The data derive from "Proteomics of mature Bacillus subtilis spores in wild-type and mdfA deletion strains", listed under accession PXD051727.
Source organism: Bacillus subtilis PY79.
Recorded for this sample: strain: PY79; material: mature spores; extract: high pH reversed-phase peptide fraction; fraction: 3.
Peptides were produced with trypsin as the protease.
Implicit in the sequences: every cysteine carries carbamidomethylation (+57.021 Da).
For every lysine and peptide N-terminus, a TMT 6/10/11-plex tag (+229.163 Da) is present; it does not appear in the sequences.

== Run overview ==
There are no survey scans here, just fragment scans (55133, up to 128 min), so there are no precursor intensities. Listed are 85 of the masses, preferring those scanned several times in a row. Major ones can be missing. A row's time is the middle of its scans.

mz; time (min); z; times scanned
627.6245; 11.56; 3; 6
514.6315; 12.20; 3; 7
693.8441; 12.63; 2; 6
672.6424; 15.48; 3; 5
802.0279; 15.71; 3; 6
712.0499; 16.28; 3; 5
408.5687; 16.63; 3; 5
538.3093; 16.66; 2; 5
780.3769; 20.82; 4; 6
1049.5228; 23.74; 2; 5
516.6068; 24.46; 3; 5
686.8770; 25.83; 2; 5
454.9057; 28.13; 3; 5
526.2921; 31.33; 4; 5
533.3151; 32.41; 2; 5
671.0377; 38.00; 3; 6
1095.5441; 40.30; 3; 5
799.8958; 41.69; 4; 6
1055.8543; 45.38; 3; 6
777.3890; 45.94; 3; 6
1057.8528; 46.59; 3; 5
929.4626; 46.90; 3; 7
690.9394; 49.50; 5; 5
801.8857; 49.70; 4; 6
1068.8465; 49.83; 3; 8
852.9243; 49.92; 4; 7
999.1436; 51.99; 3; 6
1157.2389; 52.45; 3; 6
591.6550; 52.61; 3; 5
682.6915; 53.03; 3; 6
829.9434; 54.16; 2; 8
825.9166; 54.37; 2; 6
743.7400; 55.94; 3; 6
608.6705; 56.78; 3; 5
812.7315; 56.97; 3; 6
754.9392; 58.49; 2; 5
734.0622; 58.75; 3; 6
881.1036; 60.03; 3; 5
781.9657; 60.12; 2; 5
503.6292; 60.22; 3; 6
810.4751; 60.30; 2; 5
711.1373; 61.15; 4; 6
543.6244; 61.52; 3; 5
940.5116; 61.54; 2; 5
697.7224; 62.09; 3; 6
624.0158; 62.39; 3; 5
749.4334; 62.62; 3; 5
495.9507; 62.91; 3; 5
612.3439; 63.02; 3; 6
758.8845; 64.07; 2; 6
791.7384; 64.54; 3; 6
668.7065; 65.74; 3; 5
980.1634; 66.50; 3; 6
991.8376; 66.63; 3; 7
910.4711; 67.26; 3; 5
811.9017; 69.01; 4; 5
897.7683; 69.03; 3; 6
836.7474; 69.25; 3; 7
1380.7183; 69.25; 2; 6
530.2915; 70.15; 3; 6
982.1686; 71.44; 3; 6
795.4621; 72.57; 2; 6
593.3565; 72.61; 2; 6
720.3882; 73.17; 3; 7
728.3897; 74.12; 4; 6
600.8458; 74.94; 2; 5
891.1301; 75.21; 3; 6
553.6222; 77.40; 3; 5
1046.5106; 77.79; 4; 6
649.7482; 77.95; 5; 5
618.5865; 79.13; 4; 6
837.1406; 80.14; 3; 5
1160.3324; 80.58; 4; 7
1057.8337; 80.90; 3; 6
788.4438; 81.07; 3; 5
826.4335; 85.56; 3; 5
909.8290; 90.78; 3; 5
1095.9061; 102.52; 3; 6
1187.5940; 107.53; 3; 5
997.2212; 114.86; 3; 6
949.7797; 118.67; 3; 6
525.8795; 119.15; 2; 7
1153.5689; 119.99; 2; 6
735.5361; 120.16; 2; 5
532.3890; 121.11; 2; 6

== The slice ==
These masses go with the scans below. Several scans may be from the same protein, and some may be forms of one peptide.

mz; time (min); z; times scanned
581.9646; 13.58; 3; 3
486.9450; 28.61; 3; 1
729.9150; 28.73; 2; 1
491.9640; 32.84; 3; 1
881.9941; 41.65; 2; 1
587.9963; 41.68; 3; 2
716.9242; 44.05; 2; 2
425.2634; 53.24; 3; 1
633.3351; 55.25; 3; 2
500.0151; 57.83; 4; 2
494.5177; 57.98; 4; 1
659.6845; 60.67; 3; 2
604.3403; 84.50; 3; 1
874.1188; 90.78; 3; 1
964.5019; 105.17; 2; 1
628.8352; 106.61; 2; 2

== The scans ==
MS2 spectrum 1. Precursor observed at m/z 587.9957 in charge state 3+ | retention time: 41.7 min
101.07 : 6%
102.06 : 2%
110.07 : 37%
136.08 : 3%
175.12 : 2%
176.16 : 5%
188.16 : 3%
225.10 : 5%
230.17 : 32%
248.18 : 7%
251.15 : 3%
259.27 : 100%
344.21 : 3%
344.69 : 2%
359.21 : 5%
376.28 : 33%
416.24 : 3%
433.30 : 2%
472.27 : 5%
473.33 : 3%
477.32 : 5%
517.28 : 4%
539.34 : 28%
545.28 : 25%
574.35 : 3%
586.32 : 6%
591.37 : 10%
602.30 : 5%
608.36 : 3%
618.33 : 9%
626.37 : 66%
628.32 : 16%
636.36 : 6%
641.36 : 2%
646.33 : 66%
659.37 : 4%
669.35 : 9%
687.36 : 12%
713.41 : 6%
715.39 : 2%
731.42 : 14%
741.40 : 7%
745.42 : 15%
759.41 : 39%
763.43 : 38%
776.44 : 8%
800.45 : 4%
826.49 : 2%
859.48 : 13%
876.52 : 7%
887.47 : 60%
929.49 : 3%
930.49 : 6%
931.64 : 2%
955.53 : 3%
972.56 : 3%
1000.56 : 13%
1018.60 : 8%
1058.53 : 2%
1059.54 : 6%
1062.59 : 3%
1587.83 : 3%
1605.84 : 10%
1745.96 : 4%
Interpreted peaks: 376.28 y1 +K, 477.32 y2 +T, 591.37 y3 +N, 344.21 b1 +N, 472.27 b2 +Q, 586.32 b3 +N, 687.36 b4 +T, 800.45 b5 +I, 929.49 b6 +E, 1058.53 b7 +E, 574.35 y3-NH3, 669.35 b4-H2O, 659.37 a4, 101.07 immonium Q, 102.06 immonium E, 230.17 intact tag
Match: NQNTIEEINTK
Match probability: 0.90

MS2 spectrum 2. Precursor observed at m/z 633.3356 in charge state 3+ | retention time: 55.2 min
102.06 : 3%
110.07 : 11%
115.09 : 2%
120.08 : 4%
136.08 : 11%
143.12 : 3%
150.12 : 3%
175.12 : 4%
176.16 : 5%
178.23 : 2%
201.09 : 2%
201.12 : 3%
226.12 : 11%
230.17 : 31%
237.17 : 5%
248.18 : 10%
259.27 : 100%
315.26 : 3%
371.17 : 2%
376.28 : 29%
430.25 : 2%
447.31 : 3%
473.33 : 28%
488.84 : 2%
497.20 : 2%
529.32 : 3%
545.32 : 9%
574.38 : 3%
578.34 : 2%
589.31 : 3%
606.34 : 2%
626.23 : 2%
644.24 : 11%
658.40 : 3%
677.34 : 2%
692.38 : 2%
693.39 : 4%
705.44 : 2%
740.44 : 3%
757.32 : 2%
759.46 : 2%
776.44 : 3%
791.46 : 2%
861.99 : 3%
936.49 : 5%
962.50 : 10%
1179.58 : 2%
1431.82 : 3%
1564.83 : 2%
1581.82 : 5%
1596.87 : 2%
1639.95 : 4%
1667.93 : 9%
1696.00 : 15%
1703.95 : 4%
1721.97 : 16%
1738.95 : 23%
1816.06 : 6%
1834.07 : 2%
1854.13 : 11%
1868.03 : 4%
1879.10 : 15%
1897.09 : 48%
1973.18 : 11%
Interpreted peaks: 175.12 y1 +R, 606.34 y5, 776.44 y7 +GI, 962.50 y9 +GE, 677.34 y12^2+ +IYD, 545.32 b3 +ISD, 658.40 b4 +I, 936.49 b6 +YD, 1179.58 b9 +GEG, 589.31 y5-NH3, 315.26 a1, 102.06 immonium E, 136.08 immonium Y, 230.17 intact tag
Match: ISDIYDGEGITSSRR
Match probability: 0.90

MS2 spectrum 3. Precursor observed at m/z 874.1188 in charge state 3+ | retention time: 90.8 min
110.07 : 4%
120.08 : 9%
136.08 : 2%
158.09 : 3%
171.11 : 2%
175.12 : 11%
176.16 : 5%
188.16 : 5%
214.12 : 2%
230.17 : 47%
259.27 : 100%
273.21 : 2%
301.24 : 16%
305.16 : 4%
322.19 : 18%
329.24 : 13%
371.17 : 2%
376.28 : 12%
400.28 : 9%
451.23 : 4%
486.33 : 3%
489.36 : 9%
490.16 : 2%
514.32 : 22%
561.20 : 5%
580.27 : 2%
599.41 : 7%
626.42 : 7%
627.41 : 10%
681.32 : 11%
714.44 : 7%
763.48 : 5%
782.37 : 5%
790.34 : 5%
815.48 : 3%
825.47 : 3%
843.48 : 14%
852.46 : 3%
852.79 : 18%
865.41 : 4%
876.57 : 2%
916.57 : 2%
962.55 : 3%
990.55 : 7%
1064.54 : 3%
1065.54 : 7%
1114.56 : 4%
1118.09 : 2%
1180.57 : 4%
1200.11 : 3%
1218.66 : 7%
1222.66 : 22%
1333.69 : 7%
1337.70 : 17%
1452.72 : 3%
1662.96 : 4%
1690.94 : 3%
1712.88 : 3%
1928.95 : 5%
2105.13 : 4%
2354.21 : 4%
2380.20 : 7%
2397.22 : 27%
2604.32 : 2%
Interpreted peaks: 175.12 y1 +R, 322.19 y2 +F, 451.23 y3 +E, 580.27 y4 +E, 681.32 y5 +T, 782.37 y6 +T, 329.24 b1 +V, 400.28 b2 +A, 514.32 b3 +N, 627.41 b4 +I, 714.44 b5 +S, 843.48 b6 +E, 990.55 b7 +F, 1218.66 b9 +LD, 1333.69 b10 +D, 1690.94 b11 +K, 158.09 y1-NH3, 305.16 y2-NH3, 865.41 y7-CH4SO, 1337.70 y9-CH4SO, 1452.72 y10-CH4SO, 1712.88 y12-CH4SO, 1928.95 y14-CH4SO, 825.47 b6-H2O, 2105.13 b15-CH4SO, 301.24 a1, 486.33 a3, 599.41 a4, 815.48 a6, 962.55 a7, 1662.96 a11, 852.46 prec-CH4SO^3+, 120.08 immonium F, 230.17 intact tag, 852.79 prec-CH4SO^3+ isotope
Match: VANISEFLDDKM[+15.9949]TTEEFR via the M+1 peak
Match probability: 0.99

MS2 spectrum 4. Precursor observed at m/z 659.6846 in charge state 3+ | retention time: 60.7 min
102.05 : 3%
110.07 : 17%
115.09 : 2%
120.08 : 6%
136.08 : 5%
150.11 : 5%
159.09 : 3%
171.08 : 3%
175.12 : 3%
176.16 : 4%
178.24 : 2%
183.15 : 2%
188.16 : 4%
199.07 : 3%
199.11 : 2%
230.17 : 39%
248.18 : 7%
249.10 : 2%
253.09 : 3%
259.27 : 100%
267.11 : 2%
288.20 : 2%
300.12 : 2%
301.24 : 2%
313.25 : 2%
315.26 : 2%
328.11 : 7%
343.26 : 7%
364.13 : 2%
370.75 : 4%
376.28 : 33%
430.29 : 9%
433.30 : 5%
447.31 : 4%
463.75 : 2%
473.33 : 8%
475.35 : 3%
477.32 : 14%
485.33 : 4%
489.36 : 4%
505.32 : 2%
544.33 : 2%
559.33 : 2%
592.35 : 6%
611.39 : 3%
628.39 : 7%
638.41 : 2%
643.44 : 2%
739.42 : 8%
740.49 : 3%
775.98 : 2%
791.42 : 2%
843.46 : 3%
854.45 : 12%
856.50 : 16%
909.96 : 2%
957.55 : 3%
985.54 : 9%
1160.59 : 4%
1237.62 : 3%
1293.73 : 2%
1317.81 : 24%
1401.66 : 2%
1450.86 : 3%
Interpreted peaks: 376.28 y1 +K, 477.32 y2 +T, 592.35 y3 +N[+0.9840], 739.42 y4 +F, 854.45 y5 +D, 343.26 b1 +L, 430.29 b2 +S, 628.39 b4 +PT, 856.50 b6 +ID, 985.54 b7 +E, 315.26 a1, 957.55 a7, 102.05 immonium E, 110.07 immonium H, 120.08 immonium F, 230.17 intact tag
Match: LSPTIDEHDFN[+0.9840]TK via the M+1 peak
Match probability: 0.90

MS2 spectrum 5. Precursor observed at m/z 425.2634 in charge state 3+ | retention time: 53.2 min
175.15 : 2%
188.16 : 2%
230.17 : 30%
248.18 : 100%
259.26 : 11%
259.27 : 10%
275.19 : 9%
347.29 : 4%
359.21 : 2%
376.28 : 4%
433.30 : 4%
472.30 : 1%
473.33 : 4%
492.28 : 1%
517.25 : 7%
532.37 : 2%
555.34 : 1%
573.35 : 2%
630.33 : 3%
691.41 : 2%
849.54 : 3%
Interpreted peaks: 376.28 y1 +K, 473.33 y2 +P, 359.21 b1 +E, 472.30 b2 +L, 573.35 b3 +T, 555.34 b3-H2O, 230.17 intact tag
Match: ELTLDPK
Match probability: 0.90

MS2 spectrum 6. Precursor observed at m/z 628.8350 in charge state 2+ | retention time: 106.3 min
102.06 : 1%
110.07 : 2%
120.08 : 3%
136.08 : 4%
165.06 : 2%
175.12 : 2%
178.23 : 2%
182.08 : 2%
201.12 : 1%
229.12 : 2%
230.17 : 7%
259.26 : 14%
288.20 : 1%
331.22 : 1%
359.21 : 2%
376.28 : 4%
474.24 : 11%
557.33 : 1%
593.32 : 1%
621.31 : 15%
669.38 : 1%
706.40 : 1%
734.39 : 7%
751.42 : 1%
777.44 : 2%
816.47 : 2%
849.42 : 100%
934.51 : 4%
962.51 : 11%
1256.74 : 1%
Interpreted peaks: 182.08 y1 +Y, 359.21 b1 +E, 474.24 b2 +D, 621.31 b3 +F, 734.39 b4 +L, 849.42 b5 +D, 962.51 b6 +L, 331.22 a1, 593.32 a3, 706.40 a4, 934.51 a6, 201.12 internal-LD-CO, 229.12 internal-LD, 102.06 immonium E, 120.08 immonium F, 136.08 immonium Y, 230.17 intact tag
Match: EDFLDLIY
Match probability: 0.99

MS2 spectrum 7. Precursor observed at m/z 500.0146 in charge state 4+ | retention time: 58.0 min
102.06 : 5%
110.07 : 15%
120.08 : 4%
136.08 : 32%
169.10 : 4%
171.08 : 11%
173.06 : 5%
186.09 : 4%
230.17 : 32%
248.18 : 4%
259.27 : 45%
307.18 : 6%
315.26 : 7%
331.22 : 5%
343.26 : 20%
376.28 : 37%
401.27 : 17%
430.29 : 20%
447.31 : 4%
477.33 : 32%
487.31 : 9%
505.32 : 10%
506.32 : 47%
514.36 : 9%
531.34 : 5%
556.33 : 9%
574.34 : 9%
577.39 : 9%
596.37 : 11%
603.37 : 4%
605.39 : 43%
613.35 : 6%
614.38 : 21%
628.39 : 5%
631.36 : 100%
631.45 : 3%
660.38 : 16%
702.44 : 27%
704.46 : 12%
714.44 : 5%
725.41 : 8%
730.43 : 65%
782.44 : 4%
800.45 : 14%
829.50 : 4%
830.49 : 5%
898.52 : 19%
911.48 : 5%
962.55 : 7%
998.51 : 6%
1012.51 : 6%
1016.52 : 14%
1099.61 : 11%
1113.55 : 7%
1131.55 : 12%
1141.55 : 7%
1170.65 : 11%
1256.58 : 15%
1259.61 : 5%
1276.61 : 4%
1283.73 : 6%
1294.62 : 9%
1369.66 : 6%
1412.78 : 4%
Interpreted peaks: 376.28 y1 +K, 477.33 y2 +T, 1012.51 y6, 1141.55 y7 +E, 1256.58 y8 +D, 1369.66 y9 +I, 343.26 b1 +L, 430.29 b2 +S, 628.39 b4 +PT, 1259.61 b9, 574.34 y3-NH3, 315.26 a1, 102.06 immonium E, 110.07 immonium H, 120.08 immonium F, 230.17 intact tag
Match: LSPTIDEHDFNTK with a sodium ion in place of a proton (+21.982 Da) (unlocalised)
Match probability: 0.90

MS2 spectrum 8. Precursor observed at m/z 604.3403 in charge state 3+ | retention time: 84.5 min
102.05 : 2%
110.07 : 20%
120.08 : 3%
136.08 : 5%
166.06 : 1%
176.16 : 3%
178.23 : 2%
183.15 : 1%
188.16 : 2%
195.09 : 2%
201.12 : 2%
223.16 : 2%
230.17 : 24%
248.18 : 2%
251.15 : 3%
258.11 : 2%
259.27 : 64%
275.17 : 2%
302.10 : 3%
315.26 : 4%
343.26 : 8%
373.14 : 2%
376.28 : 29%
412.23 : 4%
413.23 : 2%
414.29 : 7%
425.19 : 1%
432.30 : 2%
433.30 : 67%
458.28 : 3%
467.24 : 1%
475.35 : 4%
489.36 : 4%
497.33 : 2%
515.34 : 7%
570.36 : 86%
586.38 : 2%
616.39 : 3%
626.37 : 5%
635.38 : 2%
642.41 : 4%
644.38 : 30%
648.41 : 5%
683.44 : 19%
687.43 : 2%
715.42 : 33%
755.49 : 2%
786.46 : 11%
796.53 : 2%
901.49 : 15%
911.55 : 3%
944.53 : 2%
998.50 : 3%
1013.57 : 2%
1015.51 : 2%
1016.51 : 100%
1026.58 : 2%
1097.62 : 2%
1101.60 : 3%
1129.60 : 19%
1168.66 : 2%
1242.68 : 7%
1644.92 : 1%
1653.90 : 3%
Interpreted peaks: 376.28 y1 +K, 475.35 y2 +V, 635.38 y3 +C, 343.26 b1 +I, 458.28 b2 +N[+0.9840], 642.41 b4 +LA, 755.49 b5 +I, 1013.57 b7 +EE, 315.26 a1, 102.05 immonium E, 136.08 immonium Y, 230.17 intact tag
Match: IN[+0.9840]LAIEEYCVK
Match probability: 0.90

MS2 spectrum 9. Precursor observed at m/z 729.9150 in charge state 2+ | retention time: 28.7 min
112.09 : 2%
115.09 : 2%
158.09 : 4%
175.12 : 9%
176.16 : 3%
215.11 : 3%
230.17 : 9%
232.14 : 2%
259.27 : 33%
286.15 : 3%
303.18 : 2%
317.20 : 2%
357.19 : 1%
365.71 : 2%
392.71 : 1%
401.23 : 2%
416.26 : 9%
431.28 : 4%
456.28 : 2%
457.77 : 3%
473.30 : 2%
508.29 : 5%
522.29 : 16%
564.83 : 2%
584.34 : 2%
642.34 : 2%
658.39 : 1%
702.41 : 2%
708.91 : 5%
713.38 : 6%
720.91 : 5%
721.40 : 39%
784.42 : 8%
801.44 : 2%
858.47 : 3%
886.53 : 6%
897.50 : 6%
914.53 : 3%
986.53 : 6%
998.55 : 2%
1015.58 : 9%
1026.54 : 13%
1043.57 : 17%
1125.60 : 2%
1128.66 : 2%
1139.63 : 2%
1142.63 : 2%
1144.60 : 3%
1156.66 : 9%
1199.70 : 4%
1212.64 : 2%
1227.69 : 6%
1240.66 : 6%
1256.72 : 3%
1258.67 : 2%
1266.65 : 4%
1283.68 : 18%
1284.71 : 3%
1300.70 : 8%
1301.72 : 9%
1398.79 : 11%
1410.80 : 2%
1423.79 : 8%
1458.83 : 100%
Interpreted peaks: 175.12 y1 +R, 232.14 y2 +G, 303.18 y3 +A, 416.26 y4 +I, 658.39 y6 +LE, 858.47 y8 +EA, 986.53 y9 +Q, 1142.63 y10 +R, 317.20 b1 +S, 473.30 b2 +R, 801.44 b5 +QEA, 401.23 b5^2+, 914.53 b6 +L, 457.77 b6^2+, 1043.57 b7 +E, 522.29 b7^2+, 1156.66 b8 +I, 1227.69 b9 +A, 1284.71 b10 +G, 158.09 y1-NH3, 215.11 y2-NH3, 286.15 y3-NH3, 1125.60 y10-NH3, 456.28 b2-NH3, 584.34 b3-NH3, 713.38 b4-NH3, 784.42 b5-NH3, 392.71 b5-NH3^2+, 897.50 b6-NH3, 1026.54 b7-NH3, 1139.63 b8-NH3, 886.53 a6, 1015.58 a7, 1128.66 a8, 1199.70 a9, 1256.72 a10, 720.91 prec-H2O^2+, 721.40 prec-NH3^2+, 1458.83 prec, 112.09 immonium R-NH3, 230.17 intact tag
Match: SRQEALEIAGR
Match probability: 0.99

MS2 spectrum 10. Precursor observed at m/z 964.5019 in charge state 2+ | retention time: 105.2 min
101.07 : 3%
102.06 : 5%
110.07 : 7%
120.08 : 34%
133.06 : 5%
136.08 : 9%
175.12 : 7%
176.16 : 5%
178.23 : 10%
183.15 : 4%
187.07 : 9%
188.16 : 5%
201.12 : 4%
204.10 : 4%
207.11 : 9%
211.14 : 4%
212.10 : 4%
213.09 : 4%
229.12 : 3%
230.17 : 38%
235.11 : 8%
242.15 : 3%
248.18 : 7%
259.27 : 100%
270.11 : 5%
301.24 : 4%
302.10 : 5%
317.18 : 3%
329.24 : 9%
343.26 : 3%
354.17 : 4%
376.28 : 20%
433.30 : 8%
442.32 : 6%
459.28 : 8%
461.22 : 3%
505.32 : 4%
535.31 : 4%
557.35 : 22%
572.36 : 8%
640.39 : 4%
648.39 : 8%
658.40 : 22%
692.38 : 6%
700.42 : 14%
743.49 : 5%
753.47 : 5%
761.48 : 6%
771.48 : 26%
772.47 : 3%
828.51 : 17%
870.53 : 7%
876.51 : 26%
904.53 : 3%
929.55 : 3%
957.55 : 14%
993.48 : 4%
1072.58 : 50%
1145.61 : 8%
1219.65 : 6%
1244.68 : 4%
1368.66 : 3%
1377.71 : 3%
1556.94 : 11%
Interpreted peaks: 133.06 y1 +N, 204.10 y2 +A, 329.24 b1 +V, 442.32 b2 +I, 557.35 b3 +D, 658.40 b4 +T, 771.48 b5 +L, 828.51 b6 +G, 957.55 b7 +E, 1072.58 b8 +D, 1219.65 b9 +F, 1377.71 b11 +TG, 187.07 y2-NH3, 640.39 b4-H2O, 753.47 b5-H2O, 301.24 a1, 743.49 a5, 929.55 a7, 302.10 internal-GED, 102.06 immonium E, 120.08 immonium F, 230.17 intact tag
Match: VIDTLGEDFTGLSFAN
Match probability: 0.99

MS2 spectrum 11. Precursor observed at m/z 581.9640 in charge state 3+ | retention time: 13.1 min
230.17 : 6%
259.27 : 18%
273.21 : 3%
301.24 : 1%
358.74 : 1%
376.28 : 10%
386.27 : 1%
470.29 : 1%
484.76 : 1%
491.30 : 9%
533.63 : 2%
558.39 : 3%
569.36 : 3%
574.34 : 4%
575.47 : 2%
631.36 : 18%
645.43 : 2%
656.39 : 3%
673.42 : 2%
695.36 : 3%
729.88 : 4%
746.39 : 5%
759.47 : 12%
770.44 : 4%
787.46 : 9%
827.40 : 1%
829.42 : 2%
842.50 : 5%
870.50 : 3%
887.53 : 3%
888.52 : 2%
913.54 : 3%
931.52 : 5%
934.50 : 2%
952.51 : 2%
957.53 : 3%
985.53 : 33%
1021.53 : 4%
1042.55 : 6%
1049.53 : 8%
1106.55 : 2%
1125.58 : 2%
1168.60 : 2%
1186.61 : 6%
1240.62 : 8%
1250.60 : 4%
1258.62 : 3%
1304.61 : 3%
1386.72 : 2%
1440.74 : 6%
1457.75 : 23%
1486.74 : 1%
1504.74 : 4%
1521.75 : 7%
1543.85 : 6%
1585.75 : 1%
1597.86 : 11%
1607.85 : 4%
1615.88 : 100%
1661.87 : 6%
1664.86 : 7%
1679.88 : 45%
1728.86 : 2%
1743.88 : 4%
Interpreted peaks: 376.28 y1 +K, 491.30 y2 +D, 695.36 y4 +GM[+15.9949], 386.27 b1 +R, 673.42 b4 +TVS, 787.46 b5 +N, 934.50 b6 +M[+15.9949], 1049.53 b7 +D, 1106.55 b8 +G, 574.34 y3-CH4SO, 631.36 y4-CH4SO, 746.39 y5-CH4SO, 470.29 b2-NH3, 569.36 b3-NH3, 656.39 b4-NH3, 770.44 b5-NH3, 870.50 b6-CH4SO, 985.53 b7-CH4SO, 1042.55 b8-CH4SO, 1304.61 b10-CH4SO, 558.39 a3, 645.43 a4, 759.47 a5, 1021.53 a7, 1743.88 prec, 230.17 intact tag
Match: RTVSNM[+15.9949]DGM[+15.9949]DK
Match probability: 0.90

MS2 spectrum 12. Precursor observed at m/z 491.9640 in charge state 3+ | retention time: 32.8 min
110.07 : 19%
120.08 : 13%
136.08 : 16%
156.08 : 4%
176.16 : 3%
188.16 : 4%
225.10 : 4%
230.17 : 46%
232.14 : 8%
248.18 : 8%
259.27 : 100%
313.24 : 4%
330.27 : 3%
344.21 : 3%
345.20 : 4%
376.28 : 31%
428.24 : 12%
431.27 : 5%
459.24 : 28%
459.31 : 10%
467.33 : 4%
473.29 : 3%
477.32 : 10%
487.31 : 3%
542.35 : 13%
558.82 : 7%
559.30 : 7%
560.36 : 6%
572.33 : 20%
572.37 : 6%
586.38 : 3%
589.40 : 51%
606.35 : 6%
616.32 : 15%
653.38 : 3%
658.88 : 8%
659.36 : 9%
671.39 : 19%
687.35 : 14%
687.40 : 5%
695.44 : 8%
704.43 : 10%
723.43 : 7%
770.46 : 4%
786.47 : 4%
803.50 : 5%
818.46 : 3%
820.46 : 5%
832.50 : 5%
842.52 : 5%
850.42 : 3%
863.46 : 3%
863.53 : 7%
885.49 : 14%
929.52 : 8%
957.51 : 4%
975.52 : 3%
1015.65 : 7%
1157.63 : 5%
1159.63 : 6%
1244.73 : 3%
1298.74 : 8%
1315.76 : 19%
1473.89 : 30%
Interpreted peaks: 376.28 y1 +K, 589.40 y3 +GR, 704.43 y4 +D, 803.50 y5 +V, 1015.65 y7 +IV, 344.21 b1 +N, 459.24 b2 +D, 572.33 b3 +I, 671.39 b4 +V, 770.46 b5 +V, 885.49 b6 +D, 572.37 y3-NH3, 687.40 y4-NH3, 786.47 y5-NH3, 653.38 b4-H2O, 1473.89 prec, 230.17 intact tag
Match: NDIVVDGRK
Match probability: 0.99

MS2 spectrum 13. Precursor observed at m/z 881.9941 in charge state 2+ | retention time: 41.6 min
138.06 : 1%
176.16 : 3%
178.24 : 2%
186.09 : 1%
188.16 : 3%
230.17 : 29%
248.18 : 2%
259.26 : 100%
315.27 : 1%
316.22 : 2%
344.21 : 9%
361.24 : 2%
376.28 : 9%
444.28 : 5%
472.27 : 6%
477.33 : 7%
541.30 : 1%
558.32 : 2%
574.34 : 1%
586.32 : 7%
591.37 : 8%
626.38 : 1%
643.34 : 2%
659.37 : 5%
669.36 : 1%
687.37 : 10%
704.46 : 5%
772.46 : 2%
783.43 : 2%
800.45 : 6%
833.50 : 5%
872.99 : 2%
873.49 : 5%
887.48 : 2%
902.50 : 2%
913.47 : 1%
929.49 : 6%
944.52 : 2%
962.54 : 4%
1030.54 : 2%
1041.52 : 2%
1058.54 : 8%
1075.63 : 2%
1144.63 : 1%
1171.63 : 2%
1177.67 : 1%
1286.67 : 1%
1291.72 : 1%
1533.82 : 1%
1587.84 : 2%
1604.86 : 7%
Interpreted peaks: 376.28 y1 +K, 477.33 y2 +T, 591.37 y3 +N, 704.46 y4 +I, 833.50 y5 +E, 962.54 y6 +E, 1075.63 y7 +I, 344.21 b1 +N, 472.27 b2 +Q, 586.32 b3 +N, 687.37 b4 +T, 800.45 b5 +I, 929.49 b6 +E, 1058.54 b7 +E, 1171.63 b8 +I, 574.34 y3-NH3, 944.52 y6-H2O, 669.36 b4-H2O, 783.43 b5-NH3, 1041.52 b7-NH3, 316.22 a1, 444.28 a2, 558.32 a3, 659.37 a4, 772.46 a5, 230.17 intact tag
Match: NQNTIEEINTK via the M+1 peak
Match probability: 0.99

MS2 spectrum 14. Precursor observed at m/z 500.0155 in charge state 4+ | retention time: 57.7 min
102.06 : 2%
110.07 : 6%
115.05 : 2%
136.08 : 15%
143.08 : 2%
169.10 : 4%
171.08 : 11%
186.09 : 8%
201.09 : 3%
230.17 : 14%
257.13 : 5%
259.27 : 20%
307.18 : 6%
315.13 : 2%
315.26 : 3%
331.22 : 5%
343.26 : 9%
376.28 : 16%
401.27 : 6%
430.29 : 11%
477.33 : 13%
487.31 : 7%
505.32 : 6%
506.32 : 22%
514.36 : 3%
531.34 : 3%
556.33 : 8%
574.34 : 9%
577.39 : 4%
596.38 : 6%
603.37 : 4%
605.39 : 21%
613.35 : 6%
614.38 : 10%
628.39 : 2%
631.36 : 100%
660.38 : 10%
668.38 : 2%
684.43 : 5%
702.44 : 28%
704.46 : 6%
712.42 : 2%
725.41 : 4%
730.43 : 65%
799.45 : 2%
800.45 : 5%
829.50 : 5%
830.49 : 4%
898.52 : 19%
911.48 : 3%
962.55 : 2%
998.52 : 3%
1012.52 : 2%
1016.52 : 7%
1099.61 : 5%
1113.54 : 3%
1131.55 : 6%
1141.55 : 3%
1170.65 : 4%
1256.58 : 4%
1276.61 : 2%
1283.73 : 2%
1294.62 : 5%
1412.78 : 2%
The same neutral mass and time as scan 7, whose b2, b4, y2, y6, y7 and y8 recur. So it is probably the same peptide, although on its own this scan gives no match.
Interpreted peaks: none made
Match: unidentified

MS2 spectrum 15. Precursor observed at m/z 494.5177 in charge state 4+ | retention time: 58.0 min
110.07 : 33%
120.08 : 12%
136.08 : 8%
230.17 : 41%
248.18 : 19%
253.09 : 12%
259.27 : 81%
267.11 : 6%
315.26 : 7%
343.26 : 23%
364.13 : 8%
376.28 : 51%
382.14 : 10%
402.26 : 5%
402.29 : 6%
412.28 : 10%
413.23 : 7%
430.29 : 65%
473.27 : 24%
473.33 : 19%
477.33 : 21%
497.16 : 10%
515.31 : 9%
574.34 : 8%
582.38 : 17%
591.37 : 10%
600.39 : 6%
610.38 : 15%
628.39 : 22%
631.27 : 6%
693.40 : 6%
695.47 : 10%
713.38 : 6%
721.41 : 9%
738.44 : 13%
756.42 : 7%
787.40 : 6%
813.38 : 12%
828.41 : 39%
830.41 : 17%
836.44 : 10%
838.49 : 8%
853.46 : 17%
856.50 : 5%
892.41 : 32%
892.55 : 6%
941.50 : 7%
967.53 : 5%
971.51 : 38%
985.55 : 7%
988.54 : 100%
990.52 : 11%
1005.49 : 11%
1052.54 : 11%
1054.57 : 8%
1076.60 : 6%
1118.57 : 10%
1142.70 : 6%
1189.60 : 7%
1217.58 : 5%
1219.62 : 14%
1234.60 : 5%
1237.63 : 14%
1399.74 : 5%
Relative to scan 7, this peptide measures about 21.99 Da lighter. Recurring here: scan 7's b1, b2, b4, y1 and y2. Moved by the same mass: scan 7's b9 to 1237.63, y6 to 990.52, y8 to 1234.60.
Interpreted peaks: 376.28 y1 +K, 477.33 y2 +T, 591.37 y3 +N, 738.44 y4 +F, 853.46 y5 +D, 990.52 y6 +H, 1234.60 y8 +DE, 343.26 b1 +L, 430.29 b2 +S, 628.39 b4 +PT, 856.50 b6 +ID, 985.55 b7 +E, 1237.63 b9 +HD, 574.34 y3-NH3, 721.41 y4-NH3, 836.44 y5-NH3, 412.28 b2-H2O, 610.38 b4-H2O, 838.49 b6-H2O, 967.53 b7-H2O, 1219.62 b9-H2O, 315.26 a1, 402.29 a2, 600.39 a4, 364.13 internal-DEH-H2O, 382.14 internal-DEH, 497.16 internal-DEHD, 110.07 immonium H, 120.08 immonium F, 230.17 intact tag
Match: LSPTIDEHDFNTK
Match probability: 0.99

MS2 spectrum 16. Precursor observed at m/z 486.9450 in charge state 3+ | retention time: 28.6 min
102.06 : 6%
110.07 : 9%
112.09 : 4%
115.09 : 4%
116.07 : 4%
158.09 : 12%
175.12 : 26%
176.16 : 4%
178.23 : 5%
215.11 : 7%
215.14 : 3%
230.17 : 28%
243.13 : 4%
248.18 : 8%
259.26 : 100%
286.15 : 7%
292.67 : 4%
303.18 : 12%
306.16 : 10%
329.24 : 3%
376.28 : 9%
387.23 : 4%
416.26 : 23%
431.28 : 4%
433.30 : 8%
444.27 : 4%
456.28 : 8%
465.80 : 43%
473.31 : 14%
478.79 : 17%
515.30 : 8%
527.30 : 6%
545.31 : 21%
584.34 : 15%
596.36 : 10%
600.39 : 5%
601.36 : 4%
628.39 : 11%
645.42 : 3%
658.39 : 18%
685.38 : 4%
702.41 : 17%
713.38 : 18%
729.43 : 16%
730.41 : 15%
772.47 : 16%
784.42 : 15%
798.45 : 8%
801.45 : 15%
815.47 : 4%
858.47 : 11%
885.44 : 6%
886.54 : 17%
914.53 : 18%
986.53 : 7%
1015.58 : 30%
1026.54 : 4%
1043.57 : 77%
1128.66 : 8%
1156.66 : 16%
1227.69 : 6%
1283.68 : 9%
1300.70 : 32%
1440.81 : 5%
Same neutral mass as scan 9, at another charge and at about the same time. Recurring here: scan 9's b8, b9, y1, y3, y4, y6, y8 and y9.
Interpreted peaks: 175.12 y1 +R, 303.18 y3 +AG, 416.26 y4 +I, 545.31 y5 +E, 658.39 y6 +L, 729.43 y7 +A, 858.47 y8 +E, 986.53 y9 +Q, 473.31 b2 +SR, 601.36 b3 +Q, 730.41 b4 +E, 801.45 b5 +A, 914.53 b6 +L, 1043.57 b7 +E, 1156.66 b8 +I, 1227.69 b9 +A, 158.09 y1-NH3, 215.11 y2-NH3, 286.15 y3-NH3, 527.30 y5-H2O, 456.28 b2-NH3, 584.34 b3-NH3, 292.67 b3-NH3^2+, 713.38 b4-NH3, 784.42 b5-NH3, 1026.54 b7-NH3, 702.41 a4, 886.54 a6, 1015.58 a7, 1128.66 a8, 215.14 internal-LE-CO, 243.13 internal-LE, 102.06 immonium E, 112.09 immonium R-NH3, 230.17 intact tag
Match: SRQEALEIAGR
Match probability: 0.99

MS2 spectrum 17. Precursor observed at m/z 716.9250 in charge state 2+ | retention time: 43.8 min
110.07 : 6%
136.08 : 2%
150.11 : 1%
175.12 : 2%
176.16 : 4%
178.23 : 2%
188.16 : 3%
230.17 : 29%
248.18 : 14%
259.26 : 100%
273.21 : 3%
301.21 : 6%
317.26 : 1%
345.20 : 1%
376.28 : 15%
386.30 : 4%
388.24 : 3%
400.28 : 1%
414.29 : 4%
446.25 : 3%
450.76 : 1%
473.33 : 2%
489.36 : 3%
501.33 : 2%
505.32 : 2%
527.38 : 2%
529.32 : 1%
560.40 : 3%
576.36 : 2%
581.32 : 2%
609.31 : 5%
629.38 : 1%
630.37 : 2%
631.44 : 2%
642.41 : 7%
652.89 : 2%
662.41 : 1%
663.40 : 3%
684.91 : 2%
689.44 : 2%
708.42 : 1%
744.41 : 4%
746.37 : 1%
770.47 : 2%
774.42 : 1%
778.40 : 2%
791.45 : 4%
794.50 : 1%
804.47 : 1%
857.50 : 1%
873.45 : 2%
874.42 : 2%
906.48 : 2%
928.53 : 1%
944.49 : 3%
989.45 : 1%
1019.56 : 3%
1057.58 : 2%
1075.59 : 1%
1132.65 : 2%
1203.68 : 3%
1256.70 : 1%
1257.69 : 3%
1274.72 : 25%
Interpreted peaks: 376.28 y1 +K, 489.36 y2 +I, 560.40 y3 +A, 689.44 y4 +E, 804.47 y5 +N[+0.9840], 1132.65 y8 +SLQ, 301.21 b1 +A, 388.24 b2 +S, 501.33 b3 +L, 629.38 b4 +Q, 744.41 b5 +N[+0.9840], 873.45 b6 +E, 944.49 b7 +A, 1057.58 b8 +I, 273.21 a1, 473.33 a3, 708.42 prec-NH3^2+, 230.17 intact tag
Match: ASLQN[+0.9840]EAIK
Match probability: 0.98

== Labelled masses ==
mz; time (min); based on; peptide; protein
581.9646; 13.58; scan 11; RTVSNM[+15.9949]DGM[+15.9949]DK; drm
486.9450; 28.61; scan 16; SRQEALEIAGR; infC
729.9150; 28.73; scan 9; SRQEALEIAGR; infC
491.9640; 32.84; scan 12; NDIVVDGRK; lplJ
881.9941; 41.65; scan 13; NQNTIEEINTK via the M+1 peak; lplJ
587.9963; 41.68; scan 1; NQNTIEEINTK; lplJ
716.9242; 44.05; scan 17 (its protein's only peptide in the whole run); ASLQN[+0.9840]EAIK; yqeY (rests on one peptide)
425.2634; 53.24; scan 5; ELTLDPK; drm
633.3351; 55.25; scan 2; ISDIYDGEGITSSRR; drm
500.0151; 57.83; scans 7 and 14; LSPTIDEHDFNTK + a sodium ion in place of a proton (+21.982 Da) (site open); infC
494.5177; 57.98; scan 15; LSPTIDEHDFNTK; infC
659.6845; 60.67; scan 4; LSPTIDEHDFN[+0.9840]TK via the M+1 peak; infC
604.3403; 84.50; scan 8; IN[+0.9840]LAIEEYCVK; lplJ
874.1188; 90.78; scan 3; VANISEFLDDKM[+15.9949]TTEEFR via the M+1 peak; lplJ
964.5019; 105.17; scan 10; VIDTLGEDFTGLSFAN; drm
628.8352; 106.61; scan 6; EDFLDLIY; lplJ

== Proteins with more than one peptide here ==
- Scans 1, 3, 6, 8, 12 and 13: 5 peptides of Lipoate-protein ligase LplJ (lplJ, O07608). These scans cover residues 14-24, 47-57, 123-131, 182-199 and 324-331 of its 331 residues.
- Scans 2, 5, 10 and 11: 4 peptides of Phosphopentomutase (drm, P46353). These scans cover residues 184-190 and 243-283 of its 394 residues.
- Scans 4, 7, 9, 15 and 16: 2 peptides of Translation initiation factor IF-3 (infC, P55872). These scans cover residues 31-41 and 91-103 of its 173 residues.